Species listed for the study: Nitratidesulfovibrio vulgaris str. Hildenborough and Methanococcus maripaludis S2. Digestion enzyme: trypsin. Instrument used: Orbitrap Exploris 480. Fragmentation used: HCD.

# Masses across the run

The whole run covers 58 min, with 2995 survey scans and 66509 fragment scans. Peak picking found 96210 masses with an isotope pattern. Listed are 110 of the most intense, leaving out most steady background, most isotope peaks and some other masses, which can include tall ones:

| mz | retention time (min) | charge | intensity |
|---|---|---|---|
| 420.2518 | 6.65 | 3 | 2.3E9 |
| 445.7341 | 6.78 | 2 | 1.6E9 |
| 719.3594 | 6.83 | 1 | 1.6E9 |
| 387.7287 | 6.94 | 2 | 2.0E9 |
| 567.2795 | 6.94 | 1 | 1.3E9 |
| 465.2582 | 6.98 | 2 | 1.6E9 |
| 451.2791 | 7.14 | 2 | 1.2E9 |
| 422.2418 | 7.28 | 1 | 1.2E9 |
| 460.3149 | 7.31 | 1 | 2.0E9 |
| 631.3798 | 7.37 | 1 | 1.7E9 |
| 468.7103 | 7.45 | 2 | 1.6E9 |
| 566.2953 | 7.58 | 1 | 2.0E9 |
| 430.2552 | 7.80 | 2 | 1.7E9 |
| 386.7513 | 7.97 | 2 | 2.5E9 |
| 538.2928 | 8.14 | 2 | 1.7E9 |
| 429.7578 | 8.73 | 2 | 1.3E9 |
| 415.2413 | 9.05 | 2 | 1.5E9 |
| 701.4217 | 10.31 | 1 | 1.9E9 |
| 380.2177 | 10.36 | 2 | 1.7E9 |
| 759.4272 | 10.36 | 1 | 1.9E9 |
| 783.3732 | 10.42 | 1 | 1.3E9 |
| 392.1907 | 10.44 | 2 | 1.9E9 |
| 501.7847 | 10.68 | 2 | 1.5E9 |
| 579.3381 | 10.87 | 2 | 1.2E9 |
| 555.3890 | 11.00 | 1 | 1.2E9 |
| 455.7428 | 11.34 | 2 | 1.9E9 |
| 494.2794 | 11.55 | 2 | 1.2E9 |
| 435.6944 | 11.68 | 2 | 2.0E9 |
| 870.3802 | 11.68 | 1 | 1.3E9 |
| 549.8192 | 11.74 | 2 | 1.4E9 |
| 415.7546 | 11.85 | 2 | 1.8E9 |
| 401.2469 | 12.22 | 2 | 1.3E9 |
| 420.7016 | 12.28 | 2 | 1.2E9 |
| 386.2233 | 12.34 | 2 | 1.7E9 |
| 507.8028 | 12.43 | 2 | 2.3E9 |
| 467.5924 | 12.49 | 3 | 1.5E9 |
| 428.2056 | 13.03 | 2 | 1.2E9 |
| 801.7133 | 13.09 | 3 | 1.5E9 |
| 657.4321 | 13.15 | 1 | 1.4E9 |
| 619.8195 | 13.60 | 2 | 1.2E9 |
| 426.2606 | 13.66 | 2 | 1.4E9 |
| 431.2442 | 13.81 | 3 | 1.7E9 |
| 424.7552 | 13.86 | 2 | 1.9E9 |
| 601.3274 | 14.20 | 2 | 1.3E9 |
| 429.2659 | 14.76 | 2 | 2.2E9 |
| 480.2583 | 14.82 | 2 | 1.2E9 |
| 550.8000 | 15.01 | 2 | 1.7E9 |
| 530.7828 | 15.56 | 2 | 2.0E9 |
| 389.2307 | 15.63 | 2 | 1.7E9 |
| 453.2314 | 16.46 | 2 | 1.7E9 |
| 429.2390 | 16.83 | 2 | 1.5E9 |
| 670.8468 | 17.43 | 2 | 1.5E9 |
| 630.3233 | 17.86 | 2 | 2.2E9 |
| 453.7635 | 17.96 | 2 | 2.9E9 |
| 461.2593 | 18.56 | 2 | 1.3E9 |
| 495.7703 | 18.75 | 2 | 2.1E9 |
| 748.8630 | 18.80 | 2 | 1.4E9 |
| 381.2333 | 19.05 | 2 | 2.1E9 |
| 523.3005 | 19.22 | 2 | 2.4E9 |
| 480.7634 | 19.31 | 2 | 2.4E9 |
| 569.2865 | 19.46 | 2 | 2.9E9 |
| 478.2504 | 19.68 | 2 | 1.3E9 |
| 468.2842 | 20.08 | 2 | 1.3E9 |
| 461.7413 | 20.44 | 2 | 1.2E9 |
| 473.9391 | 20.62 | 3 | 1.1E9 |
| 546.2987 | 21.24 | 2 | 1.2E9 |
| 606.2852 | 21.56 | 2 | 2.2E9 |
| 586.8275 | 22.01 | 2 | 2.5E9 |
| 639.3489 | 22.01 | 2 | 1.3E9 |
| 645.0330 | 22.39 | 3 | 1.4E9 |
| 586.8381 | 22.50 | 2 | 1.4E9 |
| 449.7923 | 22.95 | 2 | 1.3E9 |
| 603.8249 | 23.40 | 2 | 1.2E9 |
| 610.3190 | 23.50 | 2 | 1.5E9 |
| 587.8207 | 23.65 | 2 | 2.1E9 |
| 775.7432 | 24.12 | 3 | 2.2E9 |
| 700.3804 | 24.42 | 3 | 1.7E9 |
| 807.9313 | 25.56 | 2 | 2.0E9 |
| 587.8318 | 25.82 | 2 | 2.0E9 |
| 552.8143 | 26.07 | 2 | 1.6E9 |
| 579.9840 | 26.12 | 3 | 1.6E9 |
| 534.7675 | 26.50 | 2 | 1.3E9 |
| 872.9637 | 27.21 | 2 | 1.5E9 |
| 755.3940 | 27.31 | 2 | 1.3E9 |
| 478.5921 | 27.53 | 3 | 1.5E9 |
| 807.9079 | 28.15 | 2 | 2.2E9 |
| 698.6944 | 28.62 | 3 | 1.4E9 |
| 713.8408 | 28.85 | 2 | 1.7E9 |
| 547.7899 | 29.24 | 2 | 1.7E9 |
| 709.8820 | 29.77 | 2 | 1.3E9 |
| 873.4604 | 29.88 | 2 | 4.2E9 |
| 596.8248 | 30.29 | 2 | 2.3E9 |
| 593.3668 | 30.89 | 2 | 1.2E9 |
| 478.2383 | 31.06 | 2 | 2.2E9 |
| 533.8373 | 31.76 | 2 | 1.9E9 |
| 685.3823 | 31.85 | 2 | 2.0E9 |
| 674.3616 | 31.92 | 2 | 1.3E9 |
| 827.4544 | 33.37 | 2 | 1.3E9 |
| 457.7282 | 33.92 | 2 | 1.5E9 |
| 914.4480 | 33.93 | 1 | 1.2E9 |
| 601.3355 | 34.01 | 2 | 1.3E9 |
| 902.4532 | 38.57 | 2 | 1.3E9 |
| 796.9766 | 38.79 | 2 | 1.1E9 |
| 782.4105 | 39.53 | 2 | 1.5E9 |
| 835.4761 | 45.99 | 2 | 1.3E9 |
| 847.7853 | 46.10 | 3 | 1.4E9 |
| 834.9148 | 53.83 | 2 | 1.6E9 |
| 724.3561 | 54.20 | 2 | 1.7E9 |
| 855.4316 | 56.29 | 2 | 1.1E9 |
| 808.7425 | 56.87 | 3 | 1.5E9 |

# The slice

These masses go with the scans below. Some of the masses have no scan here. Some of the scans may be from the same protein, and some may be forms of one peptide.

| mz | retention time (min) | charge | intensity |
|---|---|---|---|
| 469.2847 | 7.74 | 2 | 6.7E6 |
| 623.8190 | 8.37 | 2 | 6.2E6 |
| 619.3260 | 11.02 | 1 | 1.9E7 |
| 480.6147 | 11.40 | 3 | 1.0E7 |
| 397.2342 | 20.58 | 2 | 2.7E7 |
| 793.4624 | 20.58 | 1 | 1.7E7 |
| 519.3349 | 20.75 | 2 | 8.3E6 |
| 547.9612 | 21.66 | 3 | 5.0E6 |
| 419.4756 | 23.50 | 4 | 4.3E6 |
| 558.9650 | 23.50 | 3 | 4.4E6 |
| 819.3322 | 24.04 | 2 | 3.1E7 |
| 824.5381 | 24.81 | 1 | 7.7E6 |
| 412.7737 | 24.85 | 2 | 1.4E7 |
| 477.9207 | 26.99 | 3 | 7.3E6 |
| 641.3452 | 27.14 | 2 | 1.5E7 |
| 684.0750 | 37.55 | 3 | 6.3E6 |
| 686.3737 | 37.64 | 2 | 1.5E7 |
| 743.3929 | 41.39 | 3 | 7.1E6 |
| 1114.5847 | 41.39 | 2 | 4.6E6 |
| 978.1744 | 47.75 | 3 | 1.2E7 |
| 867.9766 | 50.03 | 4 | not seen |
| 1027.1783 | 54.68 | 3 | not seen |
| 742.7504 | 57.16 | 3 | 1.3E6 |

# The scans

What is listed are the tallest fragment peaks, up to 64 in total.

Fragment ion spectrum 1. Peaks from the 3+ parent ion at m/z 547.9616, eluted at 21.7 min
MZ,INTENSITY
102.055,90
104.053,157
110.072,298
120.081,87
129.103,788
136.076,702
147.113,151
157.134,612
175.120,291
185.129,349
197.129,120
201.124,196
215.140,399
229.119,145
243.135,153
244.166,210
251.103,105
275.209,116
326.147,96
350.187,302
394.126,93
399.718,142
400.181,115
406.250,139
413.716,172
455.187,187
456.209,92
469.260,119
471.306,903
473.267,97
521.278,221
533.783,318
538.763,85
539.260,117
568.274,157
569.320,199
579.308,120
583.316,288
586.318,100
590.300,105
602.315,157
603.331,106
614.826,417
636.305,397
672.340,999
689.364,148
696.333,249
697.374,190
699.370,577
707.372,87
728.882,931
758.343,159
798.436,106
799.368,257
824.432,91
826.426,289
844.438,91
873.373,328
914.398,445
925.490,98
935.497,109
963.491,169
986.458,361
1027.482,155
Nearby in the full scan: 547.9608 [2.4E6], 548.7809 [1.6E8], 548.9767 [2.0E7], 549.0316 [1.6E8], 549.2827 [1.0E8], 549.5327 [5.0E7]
Best candidate: EIDIHVHVPEGATPK - confident, 99%
Source protein: Lon protease (lon, Q72CE6, Nitratidesulfovibrio vulgaris)
Assigned peaks: 147.113 (y1) | 244.166 (y2) | 473.267 (y5) | 602.315 (y6) | 699.370 (y7) | 350.187 (y7²⁺) | 798.436 (y8) | 399.718 (y8²⁺) | 935.497 (y9) | 586.318 (y11²⁺) | 243.135 (b2) | 707.372 (b6) | 844.438 (b7) | 129.103 (y1-H2O) | 590.300 (b5-H2O) | 689.364 (b6-H2O) | 826.426 (b7-H2O) | 413.716 (b7-H2O²⁺) | 925.490 (b8-H2O) | 102.055 (a1) | 215.140 (a2) | 456.209 (int PEGAT) | 110.072 (imm. H)
Likely co-fragmented peptide: TSHELQKIEVIDYDDMKK, 4+, precursor 548.78. Ions: 275.209 (y2) | 326.147 (b3) | 406.250 (y3) | 455.187 (b4) | 521.278 (y4) | 568.274 (b5) | 636.305 (y5) | 696.333 (b6) | 799.368 (y6) | 824.432 (b7) | 914.398 (y7) | 1027.482 (y8)

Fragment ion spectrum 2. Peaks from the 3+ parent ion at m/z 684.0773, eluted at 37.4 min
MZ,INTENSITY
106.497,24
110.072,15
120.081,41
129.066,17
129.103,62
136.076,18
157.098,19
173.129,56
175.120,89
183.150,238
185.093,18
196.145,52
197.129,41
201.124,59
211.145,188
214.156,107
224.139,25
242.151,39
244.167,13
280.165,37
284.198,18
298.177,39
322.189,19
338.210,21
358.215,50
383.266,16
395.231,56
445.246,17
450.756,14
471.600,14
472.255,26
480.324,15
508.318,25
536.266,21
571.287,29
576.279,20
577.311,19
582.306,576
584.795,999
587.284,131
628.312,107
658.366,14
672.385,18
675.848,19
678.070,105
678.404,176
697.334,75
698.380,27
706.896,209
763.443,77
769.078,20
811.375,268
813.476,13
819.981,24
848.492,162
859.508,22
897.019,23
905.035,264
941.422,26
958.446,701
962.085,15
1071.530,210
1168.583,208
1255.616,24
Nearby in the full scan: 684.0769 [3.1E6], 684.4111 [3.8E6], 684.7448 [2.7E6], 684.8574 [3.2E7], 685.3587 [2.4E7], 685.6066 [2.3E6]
Best candidate: QILGLLPHRYPFLLVDR - confident, 99%
Source protein: 3-hydroxyacyl-[acyl-carrier-protein] dehydratase FabZ (fabZ, P61452, Nitratidesulfovibrio vulgaris)
Assigned peaks: 175.120 (y1) | 859.508 (y7) | 658.366 (y10²⁺) | 706.896 (y11²⁺) | 763.443 (y12²⁺) | 819.981 (y13²⁺) | 848.492 (y14²⁺) | 905.035 (y15²⁺) | 242.151 (b2) | 698.380 (y11-NH3²⁺) | 224.139 (b2-H2O) | 338.210 (b3-NH3) | 395.231 (b4-NH3) | 508.318 (b5-NH3) | 214.156 (a2) | 678.070 (precursor-H2O³⁺) | 678.404 (precursor-NH3³⁺) | 284.198 (int ILG) | 358.215 (int PFL) | 110.072 (imm. H) | 120.081 (imm. F) | 136.076 (imm. Y)
Likely co-fragmented peptide: LSPLFNDPYFR, 2+, precursor 684.86. Ions: 201.124 (b2) | 298.177 (b3) | 322.189 (y2) | 582.306 (y4) | 697.334 (y5) | 811.375 (y6) | 958.446 (y7) | 1071.530 (y8) | 1168.583 (y9) | 1255.616 (y10)

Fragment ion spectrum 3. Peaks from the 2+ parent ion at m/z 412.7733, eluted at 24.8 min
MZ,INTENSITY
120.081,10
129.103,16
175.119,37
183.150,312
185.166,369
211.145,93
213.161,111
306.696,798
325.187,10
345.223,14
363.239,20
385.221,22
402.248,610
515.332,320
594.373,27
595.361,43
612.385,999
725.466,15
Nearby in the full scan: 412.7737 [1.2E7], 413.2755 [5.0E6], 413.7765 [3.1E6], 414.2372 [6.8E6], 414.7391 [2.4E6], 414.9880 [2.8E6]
Best candidate: VLPIGGLR - confident, 99%
Source protein: Lon protease (lon, Q72CE6, Nitratidesulfovibrio vulgaris)
Assigned peaks: 175.119 (y1) | 345.223 (y3) | 402.248 (y4) | 515.332 (y5) | 612.385 (y6) | 306.696 (y6²⁺) | 725.466 (y7) | 363.239 (y7²⁺) | 213.161 (b2) | 385.221 (y4-NH3) | 595.361 (y6-NH3) | 185.166 (a2) | 183.150 (int LP-CO) | 211.145 (int LP) | 325.187 (int PIGG)

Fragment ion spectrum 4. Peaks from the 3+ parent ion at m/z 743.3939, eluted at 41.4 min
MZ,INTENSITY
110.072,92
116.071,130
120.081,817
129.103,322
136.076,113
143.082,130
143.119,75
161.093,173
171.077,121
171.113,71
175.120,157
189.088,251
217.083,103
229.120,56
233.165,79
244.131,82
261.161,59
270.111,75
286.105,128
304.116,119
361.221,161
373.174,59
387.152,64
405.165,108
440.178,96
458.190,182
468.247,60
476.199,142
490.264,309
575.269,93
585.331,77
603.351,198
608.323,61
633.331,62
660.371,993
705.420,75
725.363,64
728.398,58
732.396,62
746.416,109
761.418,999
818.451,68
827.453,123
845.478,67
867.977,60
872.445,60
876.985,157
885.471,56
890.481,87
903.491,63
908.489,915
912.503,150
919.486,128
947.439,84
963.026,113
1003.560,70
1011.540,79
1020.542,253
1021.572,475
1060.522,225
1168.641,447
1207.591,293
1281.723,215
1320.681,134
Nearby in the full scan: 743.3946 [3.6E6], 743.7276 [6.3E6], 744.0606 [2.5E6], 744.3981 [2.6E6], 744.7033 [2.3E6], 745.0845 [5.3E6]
Best candidate: STDTAVEDKLFLFTGIESVR - confident, 99%
Source protein: 3-hydroxyacyl-[acyl-carrier-protein] dehydratase FabZ (fabZ, P61452, Nitratidesulfovibrio vulgaris)
Assigned peaks: 175.120 (y1) | 361.221 (y3) | 490.264 (y4) | 603.351 (y5) | 660.371 (y6) | 761.418 (y7) | 908.489 (y8) | 1021.572 (y9) | 1168.641 (y10) | 1281.723 (y11) | 705.420 (y12²⁺) | 827.453 (y14²⁺) | 876.985 (y15²⁺) | 912.503 (y16²⁺) | 963.026 (y17²⁺) | 1020.542 (y18²⁺) | 189.088 (b2) | 304.116 (b3) | 405.165 (b4) | 476.199 (b5) | 575.269 (b6) | 947.439 (b9) | 1060.522 (b10) | 1207.591 (b11) | 1320.681 (b12) | 890.481 (y8-H2O) | 1003.560 (y9-H2O) | 818.451 (y14-H2O²⁺) | 867.977 (y15-H2O²⁺) | 903.491 (y16-H2O²⁺) | 1011.540 (y18-H2O²⁺) | 171.077 (b2-H2O) | 286.105 (b3-H2O) | 387.152 (b4-H2O) | 458.190 (b5-H2O) | 161.093 (a2) | 143.119 (int AV-CO) | 171.113 (int AV) | 217.083 (int TD) | 229.120 (int VE) | 233.165 (int LF-CO) | 244.131 (int DK) | 261.161 (int LF) | 373.174 (int EDK) | 120.081 (imm. F)

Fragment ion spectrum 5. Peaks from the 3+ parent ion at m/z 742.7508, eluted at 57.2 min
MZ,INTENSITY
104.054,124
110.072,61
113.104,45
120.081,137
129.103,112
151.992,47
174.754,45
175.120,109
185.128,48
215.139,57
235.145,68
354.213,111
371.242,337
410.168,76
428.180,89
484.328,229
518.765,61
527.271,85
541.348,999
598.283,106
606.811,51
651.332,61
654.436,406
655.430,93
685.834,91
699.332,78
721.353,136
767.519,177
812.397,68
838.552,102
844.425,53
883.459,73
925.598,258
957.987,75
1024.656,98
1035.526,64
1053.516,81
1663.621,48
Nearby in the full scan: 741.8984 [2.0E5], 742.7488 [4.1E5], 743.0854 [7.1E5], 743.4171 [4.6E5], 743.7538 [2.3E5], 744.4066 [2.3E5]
Best candidate: DGPSAGITLATSMVSALLGIPVR - confident, 99%
Source protein: Lon protease (lon, Q72CE6, Nitratidesulfovibrio vulgaris)
Assigned peaks: 175.120 (y1) | 371.242 (y3) | 484.328 (y4) | 541.348 (y5) | 654.436 (y6) | 767.519 (y7) | 838.552 (y8) | 925.598 (y9) | 1024.656 (y10) | 428.180 (b5) | 598.283 (b7) | 699.332 (b8) | 883.459 (b10) | 354.213 (y3-NH3) | 410.168 (b5-H2O) | 1053.516 (b12-H2O) | 185.128 (int LA) | 215.139 (int IT) | 104.054 (imm. M)

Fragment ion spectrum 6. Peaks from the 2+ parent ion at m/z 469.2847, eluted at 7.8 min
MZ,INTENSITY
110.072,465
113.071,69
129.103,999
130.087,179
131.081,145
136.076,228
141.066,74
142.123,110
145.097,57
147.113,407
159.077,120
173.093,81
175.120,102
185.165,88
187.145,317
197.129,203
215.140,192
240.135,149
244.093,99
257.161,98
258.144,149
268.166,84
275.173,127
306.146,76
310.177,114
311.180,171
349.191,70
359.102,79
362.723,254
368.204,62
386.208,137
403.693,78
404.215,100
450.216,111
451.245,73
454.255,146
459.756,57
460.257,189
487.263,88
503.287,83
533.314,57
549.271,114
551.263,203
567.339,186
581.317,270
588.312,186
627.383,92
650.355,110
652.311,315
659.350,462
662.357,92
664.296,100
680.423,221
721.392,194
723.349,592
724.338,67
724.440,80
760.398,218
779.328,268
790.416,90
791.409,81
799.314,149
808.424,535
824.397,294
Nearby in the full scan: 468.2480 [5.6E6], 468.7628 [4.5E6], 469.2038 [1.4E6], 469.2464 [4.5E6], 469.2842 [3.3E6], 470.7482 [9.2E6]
Best candidate: EKLLAAHR - fairly confident, 90%
Source protein: Lon protease (lon, Q72CE6, Nitratidesulfovibrio vulgaris)
Assigned peaks: 175.120 (y1) | 454.255 (y4) | 567.339 (y5) | 680.423 (y6) | 258.144 (b2) | 240.135 (b2-H2O) | 110.072 (imm. H)

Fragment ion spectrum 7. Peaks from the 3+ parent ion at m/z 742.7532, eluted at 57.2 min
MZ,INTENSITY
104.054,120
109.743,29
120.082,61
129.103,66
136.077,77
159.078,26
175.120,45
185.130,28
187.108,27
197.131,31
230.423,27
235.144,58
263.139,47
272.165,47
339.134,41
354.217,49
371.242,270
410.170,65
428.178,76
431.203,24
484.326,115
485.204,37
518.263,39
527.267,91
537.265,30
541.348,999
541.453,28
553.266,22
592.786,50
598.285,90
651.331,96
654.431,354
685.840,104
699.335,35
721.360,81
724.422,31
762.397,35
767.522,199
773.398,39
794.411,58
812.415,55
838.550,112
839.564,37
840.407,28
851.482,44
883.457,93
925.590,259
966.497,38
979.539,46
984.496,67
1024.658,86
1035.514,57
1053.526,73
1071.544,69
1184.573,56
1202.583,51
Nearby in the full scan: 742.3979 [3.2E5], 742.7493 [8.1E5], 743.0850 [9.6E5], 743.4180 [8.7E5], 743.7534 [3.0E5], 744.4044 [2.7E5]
The same precursor as scan 5 and at about the same time. Shared peaks include that scan's y3, y4, y5, y6, y7, y8, y9 and y10.
Best candidate: DGPSAGITLATSMVSALLGIPVR - fairly confident, 90%
Source protein: Lon protease (lon, Q72CE6, Nitratidesulfovibrio vulgaris)
Assigned peaks: 175.120 (y1) | 371.242 (y3) | 484.326 (y4) | 541.348 (y5) | 654.431 (y6) | 767.522 (y7) | 838.550 (y8) | 925.590 (y9) | 1024.658 (y10) | 428.178 (b5) | 485.204 (b6) | 598.285 (b7) | 699.335 (b8) | 812.415 (b9) | 883.457 (b10) | 984.496 (b11) | 1071.544 (b12) | 1202.583 (b13) | 354.217 (y3-NH3) | 339.134 (b4-H2O) | 410.170 (b5-H2O) | 794.411 (b9-H2O) | 966.497 (b11-H2O) | 1053.526 (b12-H2O) | 1184.573 (b13-H2O) | 159.078 (int SA) | 185.130 (int LA) | 187.108 (int VS) | 197.131 (int PV) | 104.054 (imm. M)

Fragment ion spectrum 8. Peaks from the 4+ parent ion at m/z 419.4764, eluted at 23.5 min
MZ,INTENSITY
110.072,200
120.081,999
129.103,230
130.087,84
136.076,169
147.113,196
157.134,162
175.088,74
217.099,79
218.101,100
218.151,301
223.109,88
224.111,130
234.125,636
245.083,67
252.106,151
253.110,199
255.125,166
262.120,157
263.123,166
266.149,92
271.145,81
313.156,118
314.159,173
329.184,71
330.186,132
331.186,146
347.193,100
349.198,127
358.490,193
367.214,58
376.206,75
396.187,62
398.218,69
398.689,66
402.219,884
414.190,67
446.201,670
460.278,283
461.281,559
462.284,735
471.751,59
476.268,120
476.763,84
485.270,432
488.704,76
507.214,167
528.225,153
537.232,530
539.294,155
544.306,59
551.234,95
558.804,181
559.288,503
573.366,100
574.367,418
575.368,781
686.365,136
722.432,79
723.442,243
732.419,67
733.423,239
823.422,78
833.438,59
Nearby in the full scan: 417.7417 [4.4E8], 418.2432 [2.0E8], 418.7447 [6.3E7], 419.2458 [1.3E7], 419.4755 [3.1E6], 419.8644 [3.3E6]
Best candidate: SRSDLFGLRPDFHK - fairly confident, 90%
Source protein: Lon protease (lon, Q72CE6, Nitratidesulfovibrio vulgaris)
Assigned peaks: 147.113 (y1) | 485.270 (y8²⁺) | 558.804 (y9²⁺) | 446.201 (b4) | 559.288 (b5) | 129.103 (y1-H2O) | 130.087 (y1-NH3) | 313.156 (y5-H2O²⁺) | 476.268 (y8-H2O²⁺) | 271.145 (b5-H2O²⁺) | 110.072 (imm. H) | 120.081 (imm. F)

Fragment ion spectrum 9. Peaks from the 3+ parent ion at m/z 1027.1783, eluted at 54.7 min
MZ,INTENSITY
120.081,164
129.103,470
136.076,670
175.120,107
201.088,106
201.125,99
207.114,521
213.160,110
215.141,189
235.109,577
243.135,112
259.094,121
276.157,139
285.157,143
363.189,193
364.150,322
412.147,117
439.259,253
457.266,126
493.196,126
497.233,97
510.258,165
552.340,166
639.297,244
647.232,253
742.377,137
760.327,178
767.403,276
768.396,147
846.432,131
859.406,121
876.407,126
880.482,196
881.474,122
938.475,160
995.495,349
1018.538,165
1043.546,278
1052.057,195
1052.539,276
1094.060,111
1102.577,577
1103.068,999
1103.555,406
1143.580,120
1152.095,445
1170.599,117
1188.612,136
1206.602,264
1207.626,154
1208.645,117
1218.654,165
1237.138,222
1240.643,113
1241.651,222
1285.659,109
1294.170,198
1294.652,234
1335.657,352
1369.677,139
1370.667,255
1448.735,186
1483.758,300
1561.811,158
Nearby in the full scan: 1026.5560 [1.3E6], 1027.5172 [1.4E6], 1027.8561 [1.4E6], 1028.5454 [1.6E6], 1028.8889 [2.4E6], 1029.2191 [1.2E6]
Best candidate: YAEENGLVTINGQELIEYYLKEFSKE - confident, 99%
Source protein: 3,4-dihydroxy-2-butanone 4-phosphate synthase (ribB, Q6M0T5, Methanococcus maripaludis)
Assigned peaks: 276.157 (y2) | 363.189 (y3) | 510.258 (y4) | 639.297 (y5) | 767.403 (y6) | 880.482 (y7) | 1043.546 (y8) | 1206.602 (y9) | 1335.657 (y10) | 1448.735 (y11) | 1561.811 (y12) | 938.475 (y15²⁺) | 995.495 (y16²⁺) | 1052.057 (y17²⁺) | 1102.577 (y18²⁺) | 1152.095 (y19²⁺) | 1208.645 (y20²⁺) | 1237.138 (y21²⁺) | 1294.170 (y22²⁺) | 235.109 (b2) | 364.150 (b3) | 493.196 (b4) | 876.407 (b8) | 1285.659 (b22²⁺) | 1188.612 (y9-H2O) | 1094.060 (y18-NH3²⁺) | 1143.580 (y19-NH3²⁺) | 647.232 (b6-NH3) | 760.327 (b7-NH3) | 207.114 (a2) | 201.088 (int AE) | 201.125 (int VT) | 213.160 (int LV) | 215.141 (int TI) | 243.135 (int EL) | 259.094 (int EE) | 285.157 (int NGL) | 120.081 (imm. F) | 136.076 (imm. Y) | 1103.068 (y18²⁺+i)

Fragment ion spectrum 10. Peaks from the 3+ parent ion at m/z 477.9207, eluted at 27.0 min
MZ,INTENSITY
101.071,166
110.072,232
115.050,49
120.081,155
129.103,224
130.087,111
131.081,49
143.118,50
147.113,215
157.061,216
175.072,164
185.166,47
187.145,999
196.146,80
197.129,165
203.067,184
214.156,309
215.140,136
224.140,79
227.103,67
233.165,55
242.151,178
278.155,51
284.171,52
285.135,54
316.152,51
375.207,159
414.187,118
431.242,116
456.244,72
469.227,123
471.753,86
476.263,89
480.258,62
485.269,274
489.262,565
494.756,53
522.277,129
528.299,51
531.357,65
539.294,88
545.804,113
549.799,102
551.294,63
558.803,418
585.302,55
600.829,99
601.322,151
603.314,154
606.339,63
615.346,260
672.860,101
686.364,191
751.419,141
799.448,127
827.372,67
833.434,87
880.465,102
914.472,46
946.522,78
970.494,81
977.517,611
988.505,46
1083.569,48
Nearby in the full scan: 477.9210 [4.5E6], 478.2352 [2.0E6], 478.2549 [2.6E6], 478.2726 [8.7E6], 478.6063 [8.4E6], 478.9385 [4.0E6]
Relative to scan 8, this peptide measures about 243.14 Da lighter. Shared peaks include that scan's y1, y8²⁺ and y9²⁺. Moved by the same mass: scan 8's b4 to 203.067 (b2 here), b5 to 316.152 (b3 here).
Best candidate: SDLFGLRPDFHK - confident, 99%
Source protein: Lon protease (lon, Q72CE6, Nitratidesulfovibrio vulgaris)
Assigned peaks: 147.113 (y1) | 284.171 (y2) | 431.242 (y3) | 485.269 (y8²⁺) | 558.803 (y9²⁺) | 615.346 (y10²⁺) | 672.860 (y11²⁺) | 203.067 (b2) | 316.152 (b3) | 129.103 (y1-H2O) | 130.087 (y1-NH3) | 476.263 (y8-H2O²⁺) | 549.799 (y9-H2O²⁺) | 606.339 (y10-H2O²⁺) | 175.072 (a2) | 110.072 (imm. H) | 120.081 (imm. F)
Likely co-fragmented peptide: TLQLPETKFPMK, 3+, precursor 478.27. Ions: 215.140 (b2) | 278.155 (y2) | 375.207 (y3) | 522.277 (y4) | 751.419 (y6) | 880.465 (y7) | 977.517 (y8)

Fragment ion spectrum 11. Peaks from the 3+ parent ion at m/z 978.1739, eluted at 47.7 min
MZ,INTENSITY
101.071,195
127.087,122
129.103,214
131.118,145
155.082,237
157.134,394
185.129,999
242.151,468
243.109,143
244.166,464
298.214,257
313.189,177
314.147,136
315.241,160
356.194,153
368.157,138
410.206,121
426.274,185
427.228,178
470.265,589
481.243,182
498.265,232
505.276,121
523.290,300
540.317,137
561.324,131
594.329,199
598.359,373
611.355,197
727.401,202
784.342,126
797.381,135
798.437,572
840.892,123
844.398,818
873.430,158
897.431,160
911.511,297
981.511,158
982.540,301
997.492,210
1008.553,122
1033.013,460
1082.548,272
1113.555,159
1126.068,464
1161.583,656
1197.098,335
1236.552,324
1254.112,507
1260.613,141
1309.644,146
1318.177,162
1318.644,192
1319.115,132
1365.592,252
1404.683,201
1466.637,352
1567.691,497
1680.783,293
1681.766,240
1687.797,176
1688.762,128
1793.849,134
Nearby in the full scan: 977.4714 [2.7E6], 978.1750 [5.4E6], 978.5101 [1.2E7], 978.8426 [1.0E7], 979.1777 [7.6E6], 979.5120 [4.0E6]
Best candidate: unknown

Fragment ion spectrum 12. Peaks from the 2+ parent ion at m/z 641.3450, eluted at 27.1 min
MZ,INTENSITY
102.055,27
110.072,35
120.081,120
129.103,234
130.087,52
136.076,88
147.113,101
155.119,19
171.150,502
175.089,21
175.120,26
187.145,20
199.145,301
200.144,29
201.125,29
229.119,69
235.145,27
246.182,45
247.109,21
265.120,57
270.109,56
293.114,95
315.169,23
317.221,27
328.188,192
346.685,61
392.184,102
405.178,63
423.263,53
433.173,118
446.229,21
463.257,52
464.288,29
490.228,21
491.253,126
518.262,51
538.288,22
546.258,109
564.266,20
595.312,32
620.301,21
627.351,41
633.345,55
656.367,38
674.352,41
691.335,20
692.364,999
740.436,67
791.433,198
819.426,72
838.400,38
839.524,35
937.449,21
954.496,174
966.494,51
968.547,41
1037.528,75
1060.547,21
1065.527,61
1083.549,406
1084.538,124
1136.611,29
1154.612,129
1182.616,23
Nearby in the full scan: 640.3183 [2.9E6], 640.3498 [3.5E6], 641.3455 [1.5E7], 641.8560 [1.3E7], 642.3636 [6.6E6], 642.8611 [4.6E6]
Best candidate: VVEYVPGDYIK - confident, 99%
Source protein: 3-hydroxyacyl-[acyl-carrier-protein] dehydratase FabZ (fabZ, P61452, Nitratidesulfovibrio vulgaris)
Assigned peaks: 147.113 (y1) | 423.263 (y3) | 538.288 (y4) | 595.312 (y5) | 692.364 (y6) | 346.685 (y6²⁺) | 791.433 (y7) | 954.496 (y8) | 1083.549 (y9) | 1182.616 (y10) | 199.145 (b2) | 328.188 (b3) | 491.253 (b4) | 129.103 (y1-H2O) | 130.087 (y1-NH3) | 674.352 (y6-H2O) | 1065.527 (y9-H2O) | 171.150 (a2) | 463.257 (a4) | 201.125 (int VE-CO) | 229.119 (int VE) | 265.120 (int EY-CO) | 270.109 (int PGD) | 293.114 (int EY) | 392.184 (int VEY) | 433.173 (int PGDY) | 546.258 (int PGDYI) | 102.055 (imm. E) | 136.076 (imm. Y)

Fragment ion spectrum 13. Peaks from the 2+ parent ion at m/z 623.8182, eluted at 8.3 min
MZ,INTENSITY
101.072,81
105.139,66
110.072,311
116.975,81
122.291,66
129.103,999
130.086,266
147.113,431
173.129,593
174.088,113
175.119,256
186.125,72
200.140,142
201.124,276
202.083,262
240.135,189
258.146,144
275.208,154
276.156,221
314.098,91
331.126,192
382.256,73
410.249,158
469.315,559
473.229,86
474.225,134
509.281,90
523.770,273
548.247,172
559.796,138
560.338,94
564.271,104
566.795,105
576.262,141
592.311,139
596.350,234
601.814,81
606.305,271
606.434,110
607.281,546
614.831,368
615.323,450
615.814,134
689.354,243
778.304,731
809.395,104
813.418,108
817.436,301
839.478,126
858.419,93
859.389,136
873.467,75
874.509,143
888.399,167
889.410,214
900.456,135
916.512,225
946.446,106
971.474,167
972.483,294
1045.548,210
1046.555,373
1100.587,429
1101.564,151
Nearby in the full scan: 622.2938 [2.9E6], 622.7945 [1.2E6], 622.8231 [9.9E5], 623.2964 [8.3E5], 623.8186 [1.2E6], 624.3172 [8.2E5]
Best candidate: NSEVKIQGDEK - confident, 99%
Source protein: 3,4-dihydroxy-2-butanone 4-phosphate synthase (ribB, Q6M0T5, Methanococcus maripaludis)
Assigned peaks: 147.113 (y1) | 276.156 (y2) | 576.262 (y5) | 689.354 (y6) | 817.436 (y7) | 916.512 (y8) | 1045.548 (y9) | 566.795 (y10²⁺) | 202.083 (b2) | 331.126 (b3) | 971.474 (b9) | 129.103 (y1-H2O) | 130.086 (y1-NH3) | 258.146 (y2-H2O) | 314.098 (b3-NH3) | 174.088 (a2) | 469.315 (int VKIQ) | 101.072 (imm. Q)

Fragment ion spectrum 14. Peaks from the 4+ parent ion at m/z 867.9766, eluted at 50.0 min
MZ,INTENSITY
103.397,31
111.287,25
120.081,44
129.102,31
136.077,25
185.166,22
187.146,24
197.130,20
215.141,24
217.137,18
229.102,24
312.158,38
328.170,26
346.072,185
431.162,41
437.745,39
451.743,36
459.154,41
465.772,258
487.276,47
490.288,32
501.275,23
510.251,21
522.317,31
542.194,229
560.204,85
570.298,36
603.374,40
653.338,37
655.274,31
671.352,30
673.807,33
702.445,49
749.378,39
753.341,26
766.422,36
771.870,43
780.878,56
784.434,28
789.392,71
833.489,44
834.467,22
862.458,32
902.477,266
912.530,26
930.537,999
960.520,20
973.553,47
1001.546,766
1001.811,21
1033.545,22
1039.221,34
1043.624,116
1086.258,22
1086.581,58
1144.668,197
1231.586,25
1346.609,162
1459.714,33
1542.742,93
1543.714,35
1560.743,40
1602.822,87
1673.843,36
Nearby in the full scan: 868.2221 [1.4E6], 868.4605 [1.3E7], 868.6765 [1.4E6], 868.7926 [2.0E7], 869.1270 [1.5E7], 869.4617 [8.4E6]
Best candidate: none found

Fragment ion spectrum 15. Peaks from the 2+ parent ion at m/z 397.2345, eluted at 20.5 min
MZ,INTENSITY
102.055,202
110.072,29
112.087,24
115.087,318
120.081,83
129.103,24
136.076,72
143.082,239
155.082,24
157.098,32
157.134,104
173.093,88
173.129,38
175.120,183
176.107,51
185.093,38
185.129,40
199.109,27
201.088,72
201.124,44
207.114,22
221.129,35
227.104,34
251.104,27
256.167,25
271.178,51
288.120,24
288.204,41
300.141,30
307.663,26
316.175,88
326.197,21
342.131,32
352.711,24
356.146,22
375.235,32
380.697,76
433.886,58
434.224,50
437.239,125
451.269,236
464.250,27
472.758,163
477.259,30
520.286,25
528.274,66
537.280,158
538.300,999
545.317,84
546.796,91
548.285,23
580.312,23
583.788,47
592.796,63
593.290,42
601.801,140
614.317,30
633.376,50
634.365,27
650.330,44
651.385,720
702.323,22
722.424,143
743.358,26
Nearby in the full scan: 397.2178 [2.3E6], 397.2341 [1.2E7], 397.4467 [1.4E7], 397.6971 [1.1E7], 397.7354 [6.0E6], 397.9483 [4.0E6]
Best candidate: AALSYLR - confident, 99%
Source protein: Lon protease (lon, Q72CE6, Nitratidesulfovibrio vulgaris)
Assigned peaks: 175.120 (y1) | 288.204 (y2) | 451.269 (y3) | 538.300 (y4) | 651.385 (y5) | 326.197 (y5²⁺) | 722.424 (y6) | 143.082 (b2) | 256.167 (b3) | 271.178 (y2-NH3) | 520.286 (y4-H2O) | 633.376 (y5-H2O) | 634.365 (y5-NH3) | 352.711 (y6-H2O²⁺) | 115.087 (a2) | 157.134 (int AL-CO) | 173.129 (int LS-CO) | 185.129 (int AL) | 201.124 (int LS) | 251.104 (int SY) | 112.087 (imm. R-NH3) | 136.076 (imm. Y)

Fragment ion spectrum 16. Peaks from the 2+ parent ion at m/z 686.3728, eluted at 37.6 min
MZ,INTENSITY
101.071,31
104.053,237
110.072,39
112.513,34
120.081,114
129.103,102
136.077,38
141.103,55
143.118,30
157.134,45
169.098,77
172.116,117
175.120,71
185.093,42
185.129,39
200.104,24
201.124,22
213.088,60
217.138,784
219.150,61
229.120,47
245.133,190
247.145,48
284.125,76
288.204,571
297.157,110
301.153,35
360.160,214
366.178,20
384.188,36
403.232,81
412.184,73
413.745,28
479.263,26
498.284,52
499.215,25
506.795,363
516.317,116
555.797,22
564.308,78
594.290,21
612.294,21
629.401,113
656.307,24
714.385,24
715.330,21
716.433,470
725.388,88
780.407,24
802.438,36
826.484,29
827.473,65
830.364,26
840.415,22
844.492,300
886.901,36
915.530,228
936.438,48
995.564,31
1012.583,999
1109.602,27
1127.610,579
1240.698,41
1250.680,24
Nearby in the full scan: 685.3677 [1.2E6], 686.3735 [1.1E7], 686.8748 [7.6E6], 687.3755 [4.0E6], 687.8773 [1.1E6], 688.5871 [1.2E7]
Best candidate: MIDPAQSILDIR - confident, 99%
Source protein: 3-hydroxyacyl-[acyl-carrier-protein] dehydratase FabZ (fabZ, P61452, Nitratidesulfovibrio vulgaris)
Assigned peaks: 175.120 (y1) | 288.204 (y2) | 403.232 (y3) | 516.317 (y4) | 629.401 (y5) | 716.433 (y6) | 844.492 (y7) | 915.530 (y8) | 1012.583 (y9) | 506.795 (y9²⁺) | 1127.610 (y10) | 564.308 (y10²⁺) | 1240.698 (y11) | 245.133 (b2) | 360.160 (b3) | 656.307 (b6) | 826.484 (y7-H2O) | 827.473 (y7-NH3) | 413.745 (y7-H2O²⁺) | 995.564 (y9-NH3) | 498.284 (y9-NH3²⁺) | 1109.602 (y10-H2O) | 555.797 (y10-NH3²⁺) | 217.138 (a2) | 141.103 (int PA-CO) | 169.098 (int PA) | 185.093 (int DP-CO) | 200.104 (int AQ) | 201.124 (int SI) | 213.088 (int DP) | 229.120 (int ID) | 284.125 (int DPA) | 297.157 (int PAQ) | 384.188 (int PAQS) | 412.184 (int DPAQ) | 101.071 (imm. Q) | 104.053 (imm. M)

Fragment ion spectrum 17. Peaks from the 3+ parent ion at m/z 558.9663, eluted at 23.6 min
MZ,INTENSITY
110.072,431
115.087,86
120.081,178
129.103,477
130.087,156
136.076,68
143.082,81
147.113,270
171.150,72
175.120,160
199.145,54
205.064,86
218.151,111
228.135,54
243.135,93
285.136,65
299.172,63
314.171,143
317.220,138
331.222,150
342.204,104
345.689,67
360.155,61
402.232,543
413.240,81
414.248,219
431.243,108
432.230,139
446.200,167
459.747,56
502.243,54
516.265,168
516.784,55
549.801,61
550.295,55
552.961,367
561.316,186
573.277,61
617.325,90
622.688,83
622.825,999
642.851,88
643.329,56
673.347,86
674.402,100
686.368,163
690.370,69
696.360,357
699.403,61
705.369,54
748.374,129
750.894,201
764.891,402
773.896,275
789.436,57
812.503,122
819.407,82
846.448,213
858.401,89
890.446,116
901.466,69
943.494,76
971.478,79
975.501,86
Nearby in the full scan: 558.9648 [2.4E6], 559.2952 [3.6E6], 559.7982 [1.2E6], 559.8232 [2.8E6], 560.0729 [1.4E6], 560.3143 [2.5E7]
Against scan 10, this peptide measures about 243.14 Da heavier. The peaks in common include scan 10's y1 and y3. Shifted by that mass: scan 10's b2 to 446.200 (b4 here).
Best candidate: SRSDLFGLRPDFHK - fairly confident, 90%
Source protein: Lon protease (lon, Q72CE6, Nitratidesulfovibrio vulgaris)
Assigned peaks: 147.113 (y1) | 431.243 (y3) | 643.329 (y5) | 446.200 (b4) | 516.784 (b9²⁺) | 622.825 (b11²⁺) | 696.360 (b12²⁺) | 764.891 (b13²⁺) | 129.103 (y1-H2O) | 130.087 (y1-NH3) | 549.801 (y9-H2O²⁺) | 550.295 (y9-NH3²⁺) | 552.961 (precursor-H2O³⁺) | 360.155 (int PDF) | 110.072 (imm. H) | 120.081 (imm. F)

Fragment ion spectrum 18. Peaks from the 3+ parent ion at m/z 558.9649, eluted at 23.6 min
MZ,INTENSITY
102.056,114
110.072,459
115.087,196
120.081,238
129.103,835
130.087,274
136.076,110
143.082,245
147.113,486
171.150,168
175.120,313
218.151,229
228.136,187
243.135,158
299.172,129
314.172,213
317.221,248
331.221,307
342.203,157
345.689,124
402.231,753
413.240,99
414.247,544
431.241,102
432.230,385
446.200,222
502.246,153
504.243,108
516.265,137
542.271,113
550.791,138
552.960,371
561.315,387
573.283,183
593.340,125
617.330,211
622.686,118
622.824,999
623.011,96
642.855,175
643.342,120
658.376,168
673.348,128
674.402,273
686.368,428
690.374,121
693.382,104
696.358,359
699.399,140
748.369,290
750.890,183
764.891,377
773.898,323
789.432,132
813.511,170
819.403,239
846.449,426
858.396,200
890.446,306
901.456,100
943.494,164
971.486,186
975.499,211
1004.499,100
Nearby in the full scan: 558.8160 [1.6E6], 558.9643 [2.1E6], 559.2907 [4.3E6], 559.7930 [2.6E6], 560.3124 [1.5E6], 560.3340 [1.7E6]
Same precursor as scan 17 and at about the same time. Recurring here: that scan's b4, b11²⁺, b12²⁺, b13²⁺, y1 and y3.
Best candidate: SRSDLFGLRPDFHK - fairly confident, 90%
Source protein: Lon protease (lon, Q72CE6, Nitratidesulfovibrio vulgaris)
Assigned peaks: 147.113 (y1) | 431.241 (y3) | 446.200 (b4) | 622.824 (b11²⁺) | 696.358 (b12²⁺) | 764.891 (b13²⁺) | 129.103 (y1-H2O) | 130.087 (y1-NH3) | 552.960 (precursor-H2O³⁺) | 110.072 (imm. H) | 120.081 (imm. F)

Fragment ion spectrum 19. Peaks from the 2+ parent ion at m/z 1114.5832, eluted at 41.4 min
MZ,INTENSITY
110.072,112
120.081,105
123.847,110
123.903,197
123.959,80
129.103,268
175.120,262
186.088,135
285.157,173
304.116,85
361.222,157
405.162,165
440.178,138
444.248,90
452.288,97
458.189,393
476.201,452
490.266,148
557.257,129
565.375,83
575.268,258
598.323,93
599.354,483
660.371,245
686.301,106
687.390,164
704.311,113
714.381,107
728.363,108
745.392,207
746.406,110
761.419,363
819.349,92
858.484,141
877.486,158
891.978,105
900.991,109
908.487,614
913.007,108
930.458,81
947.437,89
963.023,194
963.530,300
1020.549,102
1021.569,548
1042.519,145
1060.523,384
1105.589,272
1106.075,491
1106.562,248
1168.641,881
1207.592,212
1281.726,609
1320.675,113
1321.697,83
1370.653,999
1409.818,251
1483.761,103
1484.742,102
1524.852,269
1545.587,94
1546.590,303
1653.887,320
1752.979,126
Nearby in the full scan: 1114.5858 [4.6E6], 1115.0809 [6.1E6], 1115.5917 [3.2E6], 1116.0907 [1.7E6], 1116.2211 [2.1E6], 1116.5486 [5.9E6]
Same neutral mass as scan 4, at another charge and at about the same time. Shared peaks include scan 4's y6, y7, y8, y9, y10, y11, y17²⁺ and y18²⁺.
Best candidate: STDTAVEDKLFLFTGIESVR - confident, 99%
Source protein: 3-hydroxyacyl-[acyl-carrier-protein] dehydratase FabZ (fabZ, P61452, Nitratidesulfovibrio vulgaris)
Assigned peaks: 175.120 (y1) | 361.222 (y3) | 490.266 (y4) | 660.371 (y6) | 761.419 (y7) | 908.487 (y8) | 1021.569 (y9) | 1168.641 (y10) | 1281.726 (y11) | 1409.818 (y12) | 1524.852 (y13) | 1653.887 (y14) | 1752.979 (y15) | 963.023 (y17²⁺) | 1020.549 (y18²⁺) | 304.116 (b3) | 405.162 (b4) | 476.201 (b5) | 575.268 (b6) | 704.311 (b7) | 819.349 (b8) | 947.437 (b9) | 1060.523 (b10) | 1207.592 (b11) | 1320.675 (b12) | 458.189 (b5-H2O) | 557.257 (b6-H2O) | 686.301 (b7-H2O) | 1042.519 (b10-H2O) | 1105.589 (precursor-H2O²⁺) | 1106.075 (precursor-NH3²⁺) | 120.081 (imm. F) | 963.530 (y17²⁺+i)

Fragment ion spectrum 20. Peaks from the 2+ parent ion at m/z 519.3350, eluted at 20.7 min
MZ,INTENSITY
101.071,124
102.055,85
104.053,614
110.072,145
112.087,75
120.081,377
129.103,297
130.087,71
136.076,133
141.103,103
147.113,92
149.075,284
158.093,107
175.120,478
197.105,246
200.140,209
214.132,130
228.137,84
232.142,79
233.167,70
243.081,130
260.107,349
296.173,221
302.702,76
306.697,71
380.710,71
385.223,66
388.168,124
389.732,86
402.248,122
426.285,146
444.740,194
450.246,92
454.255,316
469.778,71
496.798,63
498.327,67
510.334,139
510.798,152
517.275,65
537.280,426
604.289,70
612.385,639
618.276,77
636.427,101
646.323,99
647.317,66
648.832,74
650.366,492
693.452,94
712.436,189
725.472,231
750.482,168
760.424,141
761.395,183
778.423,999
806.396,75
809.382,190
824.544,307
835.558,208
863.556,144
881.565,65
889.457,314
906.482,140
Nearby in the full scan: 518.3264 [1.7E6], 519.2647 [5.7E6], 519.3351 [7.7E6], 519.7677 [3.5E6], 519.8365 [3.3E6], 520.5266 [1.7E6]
Relative to scan 3, the neutral mass is about 213.12 Da heavier. Shared peaks include that scan's y1, y4, y6, y6²⁺ and y7. Shifted by that mass: scan 3's b2 to 426.285 (b4 here).
Best candidate: GRVLPIGGLR - confident, 99%
Source protein: Lon protease (lon, Q72CE6, Nitratidesulfovibrio vulgaris)
Assigned peaks: 175.120 (y1) | 402.248 (y4) | 612.385 (y6) | 306.697 (y6²⁺) | 725.472 (y7) | 824.544 (y8) | 214.132 (b2) | 426.285 (b4) | 636.427 (b6) | 693.452 (b7) | 750.482 (b8) | 863.556 (b9) | 158.093 (y1-NH3) | 385.223 (y4-NH3) | 197.105 (b2-NH3) | 296.173 (b3-NH3) | 835.558 (a9) | 510.334 (precursor-H2O²⁺) | 228.137 (int IGG) | 112.087 (imm. R-NH3)
Likely co-fragmented peptide: MQQLSFQR, 2+, precursor 519.26. Ions: 260.107 (b2) | 388.168 (b3) | 450.246 (y3) | 537.280 (y4) | 650.366 (y5) | 778.423 (y6) | 906.482 (y7)

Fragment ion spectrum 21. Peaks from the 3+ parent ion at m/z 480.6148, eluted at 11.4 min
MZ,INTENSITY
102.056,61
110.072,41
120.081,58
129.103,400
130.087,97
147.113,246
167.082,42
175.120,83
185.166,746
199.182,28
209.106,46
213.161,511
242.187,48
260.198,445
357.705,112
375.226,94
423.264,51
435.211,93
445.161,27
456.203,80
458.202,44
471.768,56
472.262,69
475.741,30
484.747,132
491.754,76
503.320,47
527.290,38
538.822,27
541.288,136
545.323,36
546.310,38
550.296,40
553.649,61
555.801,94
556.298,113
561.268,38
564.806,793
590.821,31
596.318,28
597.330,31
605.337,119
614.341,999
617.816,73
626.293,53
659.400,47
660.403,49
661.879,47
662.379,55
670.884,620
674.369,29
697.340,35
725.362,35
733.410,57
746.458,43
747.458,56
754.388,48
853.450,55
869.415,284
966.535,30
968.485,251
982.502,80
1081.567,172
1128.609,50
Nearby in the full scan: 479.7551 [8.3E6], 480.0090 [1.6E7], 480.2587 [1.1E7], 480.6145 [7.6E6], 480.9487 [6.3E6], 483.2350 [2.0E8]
Best candidate: VLVPRENEKDLK - confident, 99%
Source protein: Lon protease (lon, Q72CE6, Nitratidesulfovibrio vulgaris)
Assigned peaks: 147.113 (y1) | 260.198 (y2) | 375.226 (y3) | 503.320 (y4) | 1128.609 (y9) | 564.806 (y9²⁺) | 614.341 (y10²⁺) | 670.884 (y11²⁺) | 213.161 (b2) | 590.821 (b10²⁺) | 129.103 (y1-H2O) | 130.087 (y1-NH3) | 242.187 (y2-H2O) | 555.801 (y9-H2O²⁺) | 556.298 (y9-NH3²⁺) | 605.337 (y10-H2O²⁺) | 661.879 (y11-H2O²⁺) | 185.166 (a2) | 626.293 (int PRENE) | 754.388 (int PRENEK) | 102.056 (imm. E) | 662.379 (y11-H2O²⁺+i)

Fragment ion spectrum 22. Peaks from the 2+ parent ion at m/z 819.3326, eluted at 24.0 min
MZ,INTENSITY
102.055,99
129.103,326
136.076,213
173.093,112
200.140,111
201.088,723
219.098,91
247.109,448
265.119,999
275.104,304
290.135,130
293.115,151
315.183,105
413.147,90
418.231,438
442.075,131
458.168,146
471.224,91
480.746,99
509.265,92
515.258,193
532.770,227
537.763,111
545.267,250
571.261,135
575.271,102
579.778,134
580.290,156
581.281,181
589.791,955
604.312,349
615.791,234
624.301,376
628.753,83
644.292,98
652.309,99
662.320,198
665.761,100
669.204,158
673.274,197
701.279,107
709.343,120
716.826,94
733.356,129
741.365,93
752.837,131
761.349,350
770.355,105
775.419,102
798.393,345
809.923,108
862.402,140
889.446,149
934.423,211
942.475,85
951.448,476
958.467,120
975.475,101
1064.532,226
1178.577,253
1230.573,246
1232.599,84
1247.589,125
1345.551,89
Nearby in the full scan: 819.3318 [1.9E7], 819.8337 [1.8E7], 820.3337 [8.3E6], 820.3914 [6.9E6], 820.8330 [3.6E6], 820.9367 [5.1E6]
Best candidate: unassigned

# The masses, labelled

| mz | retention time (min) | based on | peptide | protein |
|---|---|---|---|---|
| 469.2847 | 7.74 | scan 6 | EKLLAAHR | lon |
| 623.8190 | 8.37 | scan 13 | NSEVKIQGDEK | ribB |
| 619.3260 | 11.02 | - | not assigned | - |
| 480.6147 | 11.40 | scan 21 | VLVPRENEKDLK | lon |
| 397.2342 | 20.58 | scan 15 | AALSYLR | lon |
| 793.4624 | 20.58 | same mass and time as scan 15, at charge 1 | AALSYLR | lon |
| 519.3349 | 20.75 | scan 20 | GRVLPIGGLR | lon |
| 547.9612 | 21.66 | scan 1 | EIDIHVHVPEGATPK | lon |
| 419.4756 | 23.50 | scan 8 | SRSDLFGLRPDFHK | lon |
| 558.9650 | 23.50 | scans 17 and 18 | SRSDLFGLRPDFHK | lon |
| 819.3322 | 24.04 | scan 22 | not assigned | - |
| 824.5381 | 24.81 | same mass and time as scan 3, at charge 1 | VLPIGGLR | lon |
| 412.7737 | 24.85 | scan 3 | VLPIGGLR | lon |
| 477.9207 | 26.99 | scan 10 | SDLFGLRPDFHK | lon |
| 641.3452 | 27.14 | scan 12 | VVEYVPGDYIK | fabZ |
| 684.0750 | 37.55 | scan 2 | QILGLLPHRYPFLLVDR | fabZ |
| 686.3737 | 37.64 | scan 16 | MIDPAQSILDIR | fabZ |
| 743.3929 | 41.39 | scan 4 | STDTAVEDKLFLFTGIESVR | fabZ |
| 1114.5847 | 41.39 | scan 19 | STDTAVEDKLFLFTGIESVR | fabZ |
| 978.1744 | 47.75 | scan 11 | not assigned | - |
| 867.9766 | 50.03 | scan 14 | not assigned | - |
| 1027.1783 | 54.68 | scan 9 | YAEENGLVTINGQELIEYYLKEFSKE | ribB |
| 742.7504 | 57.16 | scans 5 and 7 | DGPSAGITLATSMVSALLGIPVR | lon |

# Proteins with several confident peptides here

- Scans 1, 3, 5, 6, 7, 8, 10, 15, 17, 18, 20 and 21: 9 peptides of Lon protease (lon, Q72CE6, Nitratidesulfovibrio vulgaris). These scans cover residues 654-712, 725-742 and 748-759 of its 821 residues.
- Scans 2, 4, 12, 16 and 19: 4 peptides of 3-hydroxyacyl-[acyl-carrier-protein] dehydratase FabZ (fabZ, P61452, Nitratidesulfovibrio vulgaris). These scans cover residues 1-40 and 82-101 of its 154 residues.
- Scans 9 and 13: 2 peptides of 3,4-dihydroxy-2-butanone 4-phosphate synthase (ribB, Q6M0T5, Methanococcus maripaludis). These scans cover residues 10-20 and 222-247 of its 247 residues.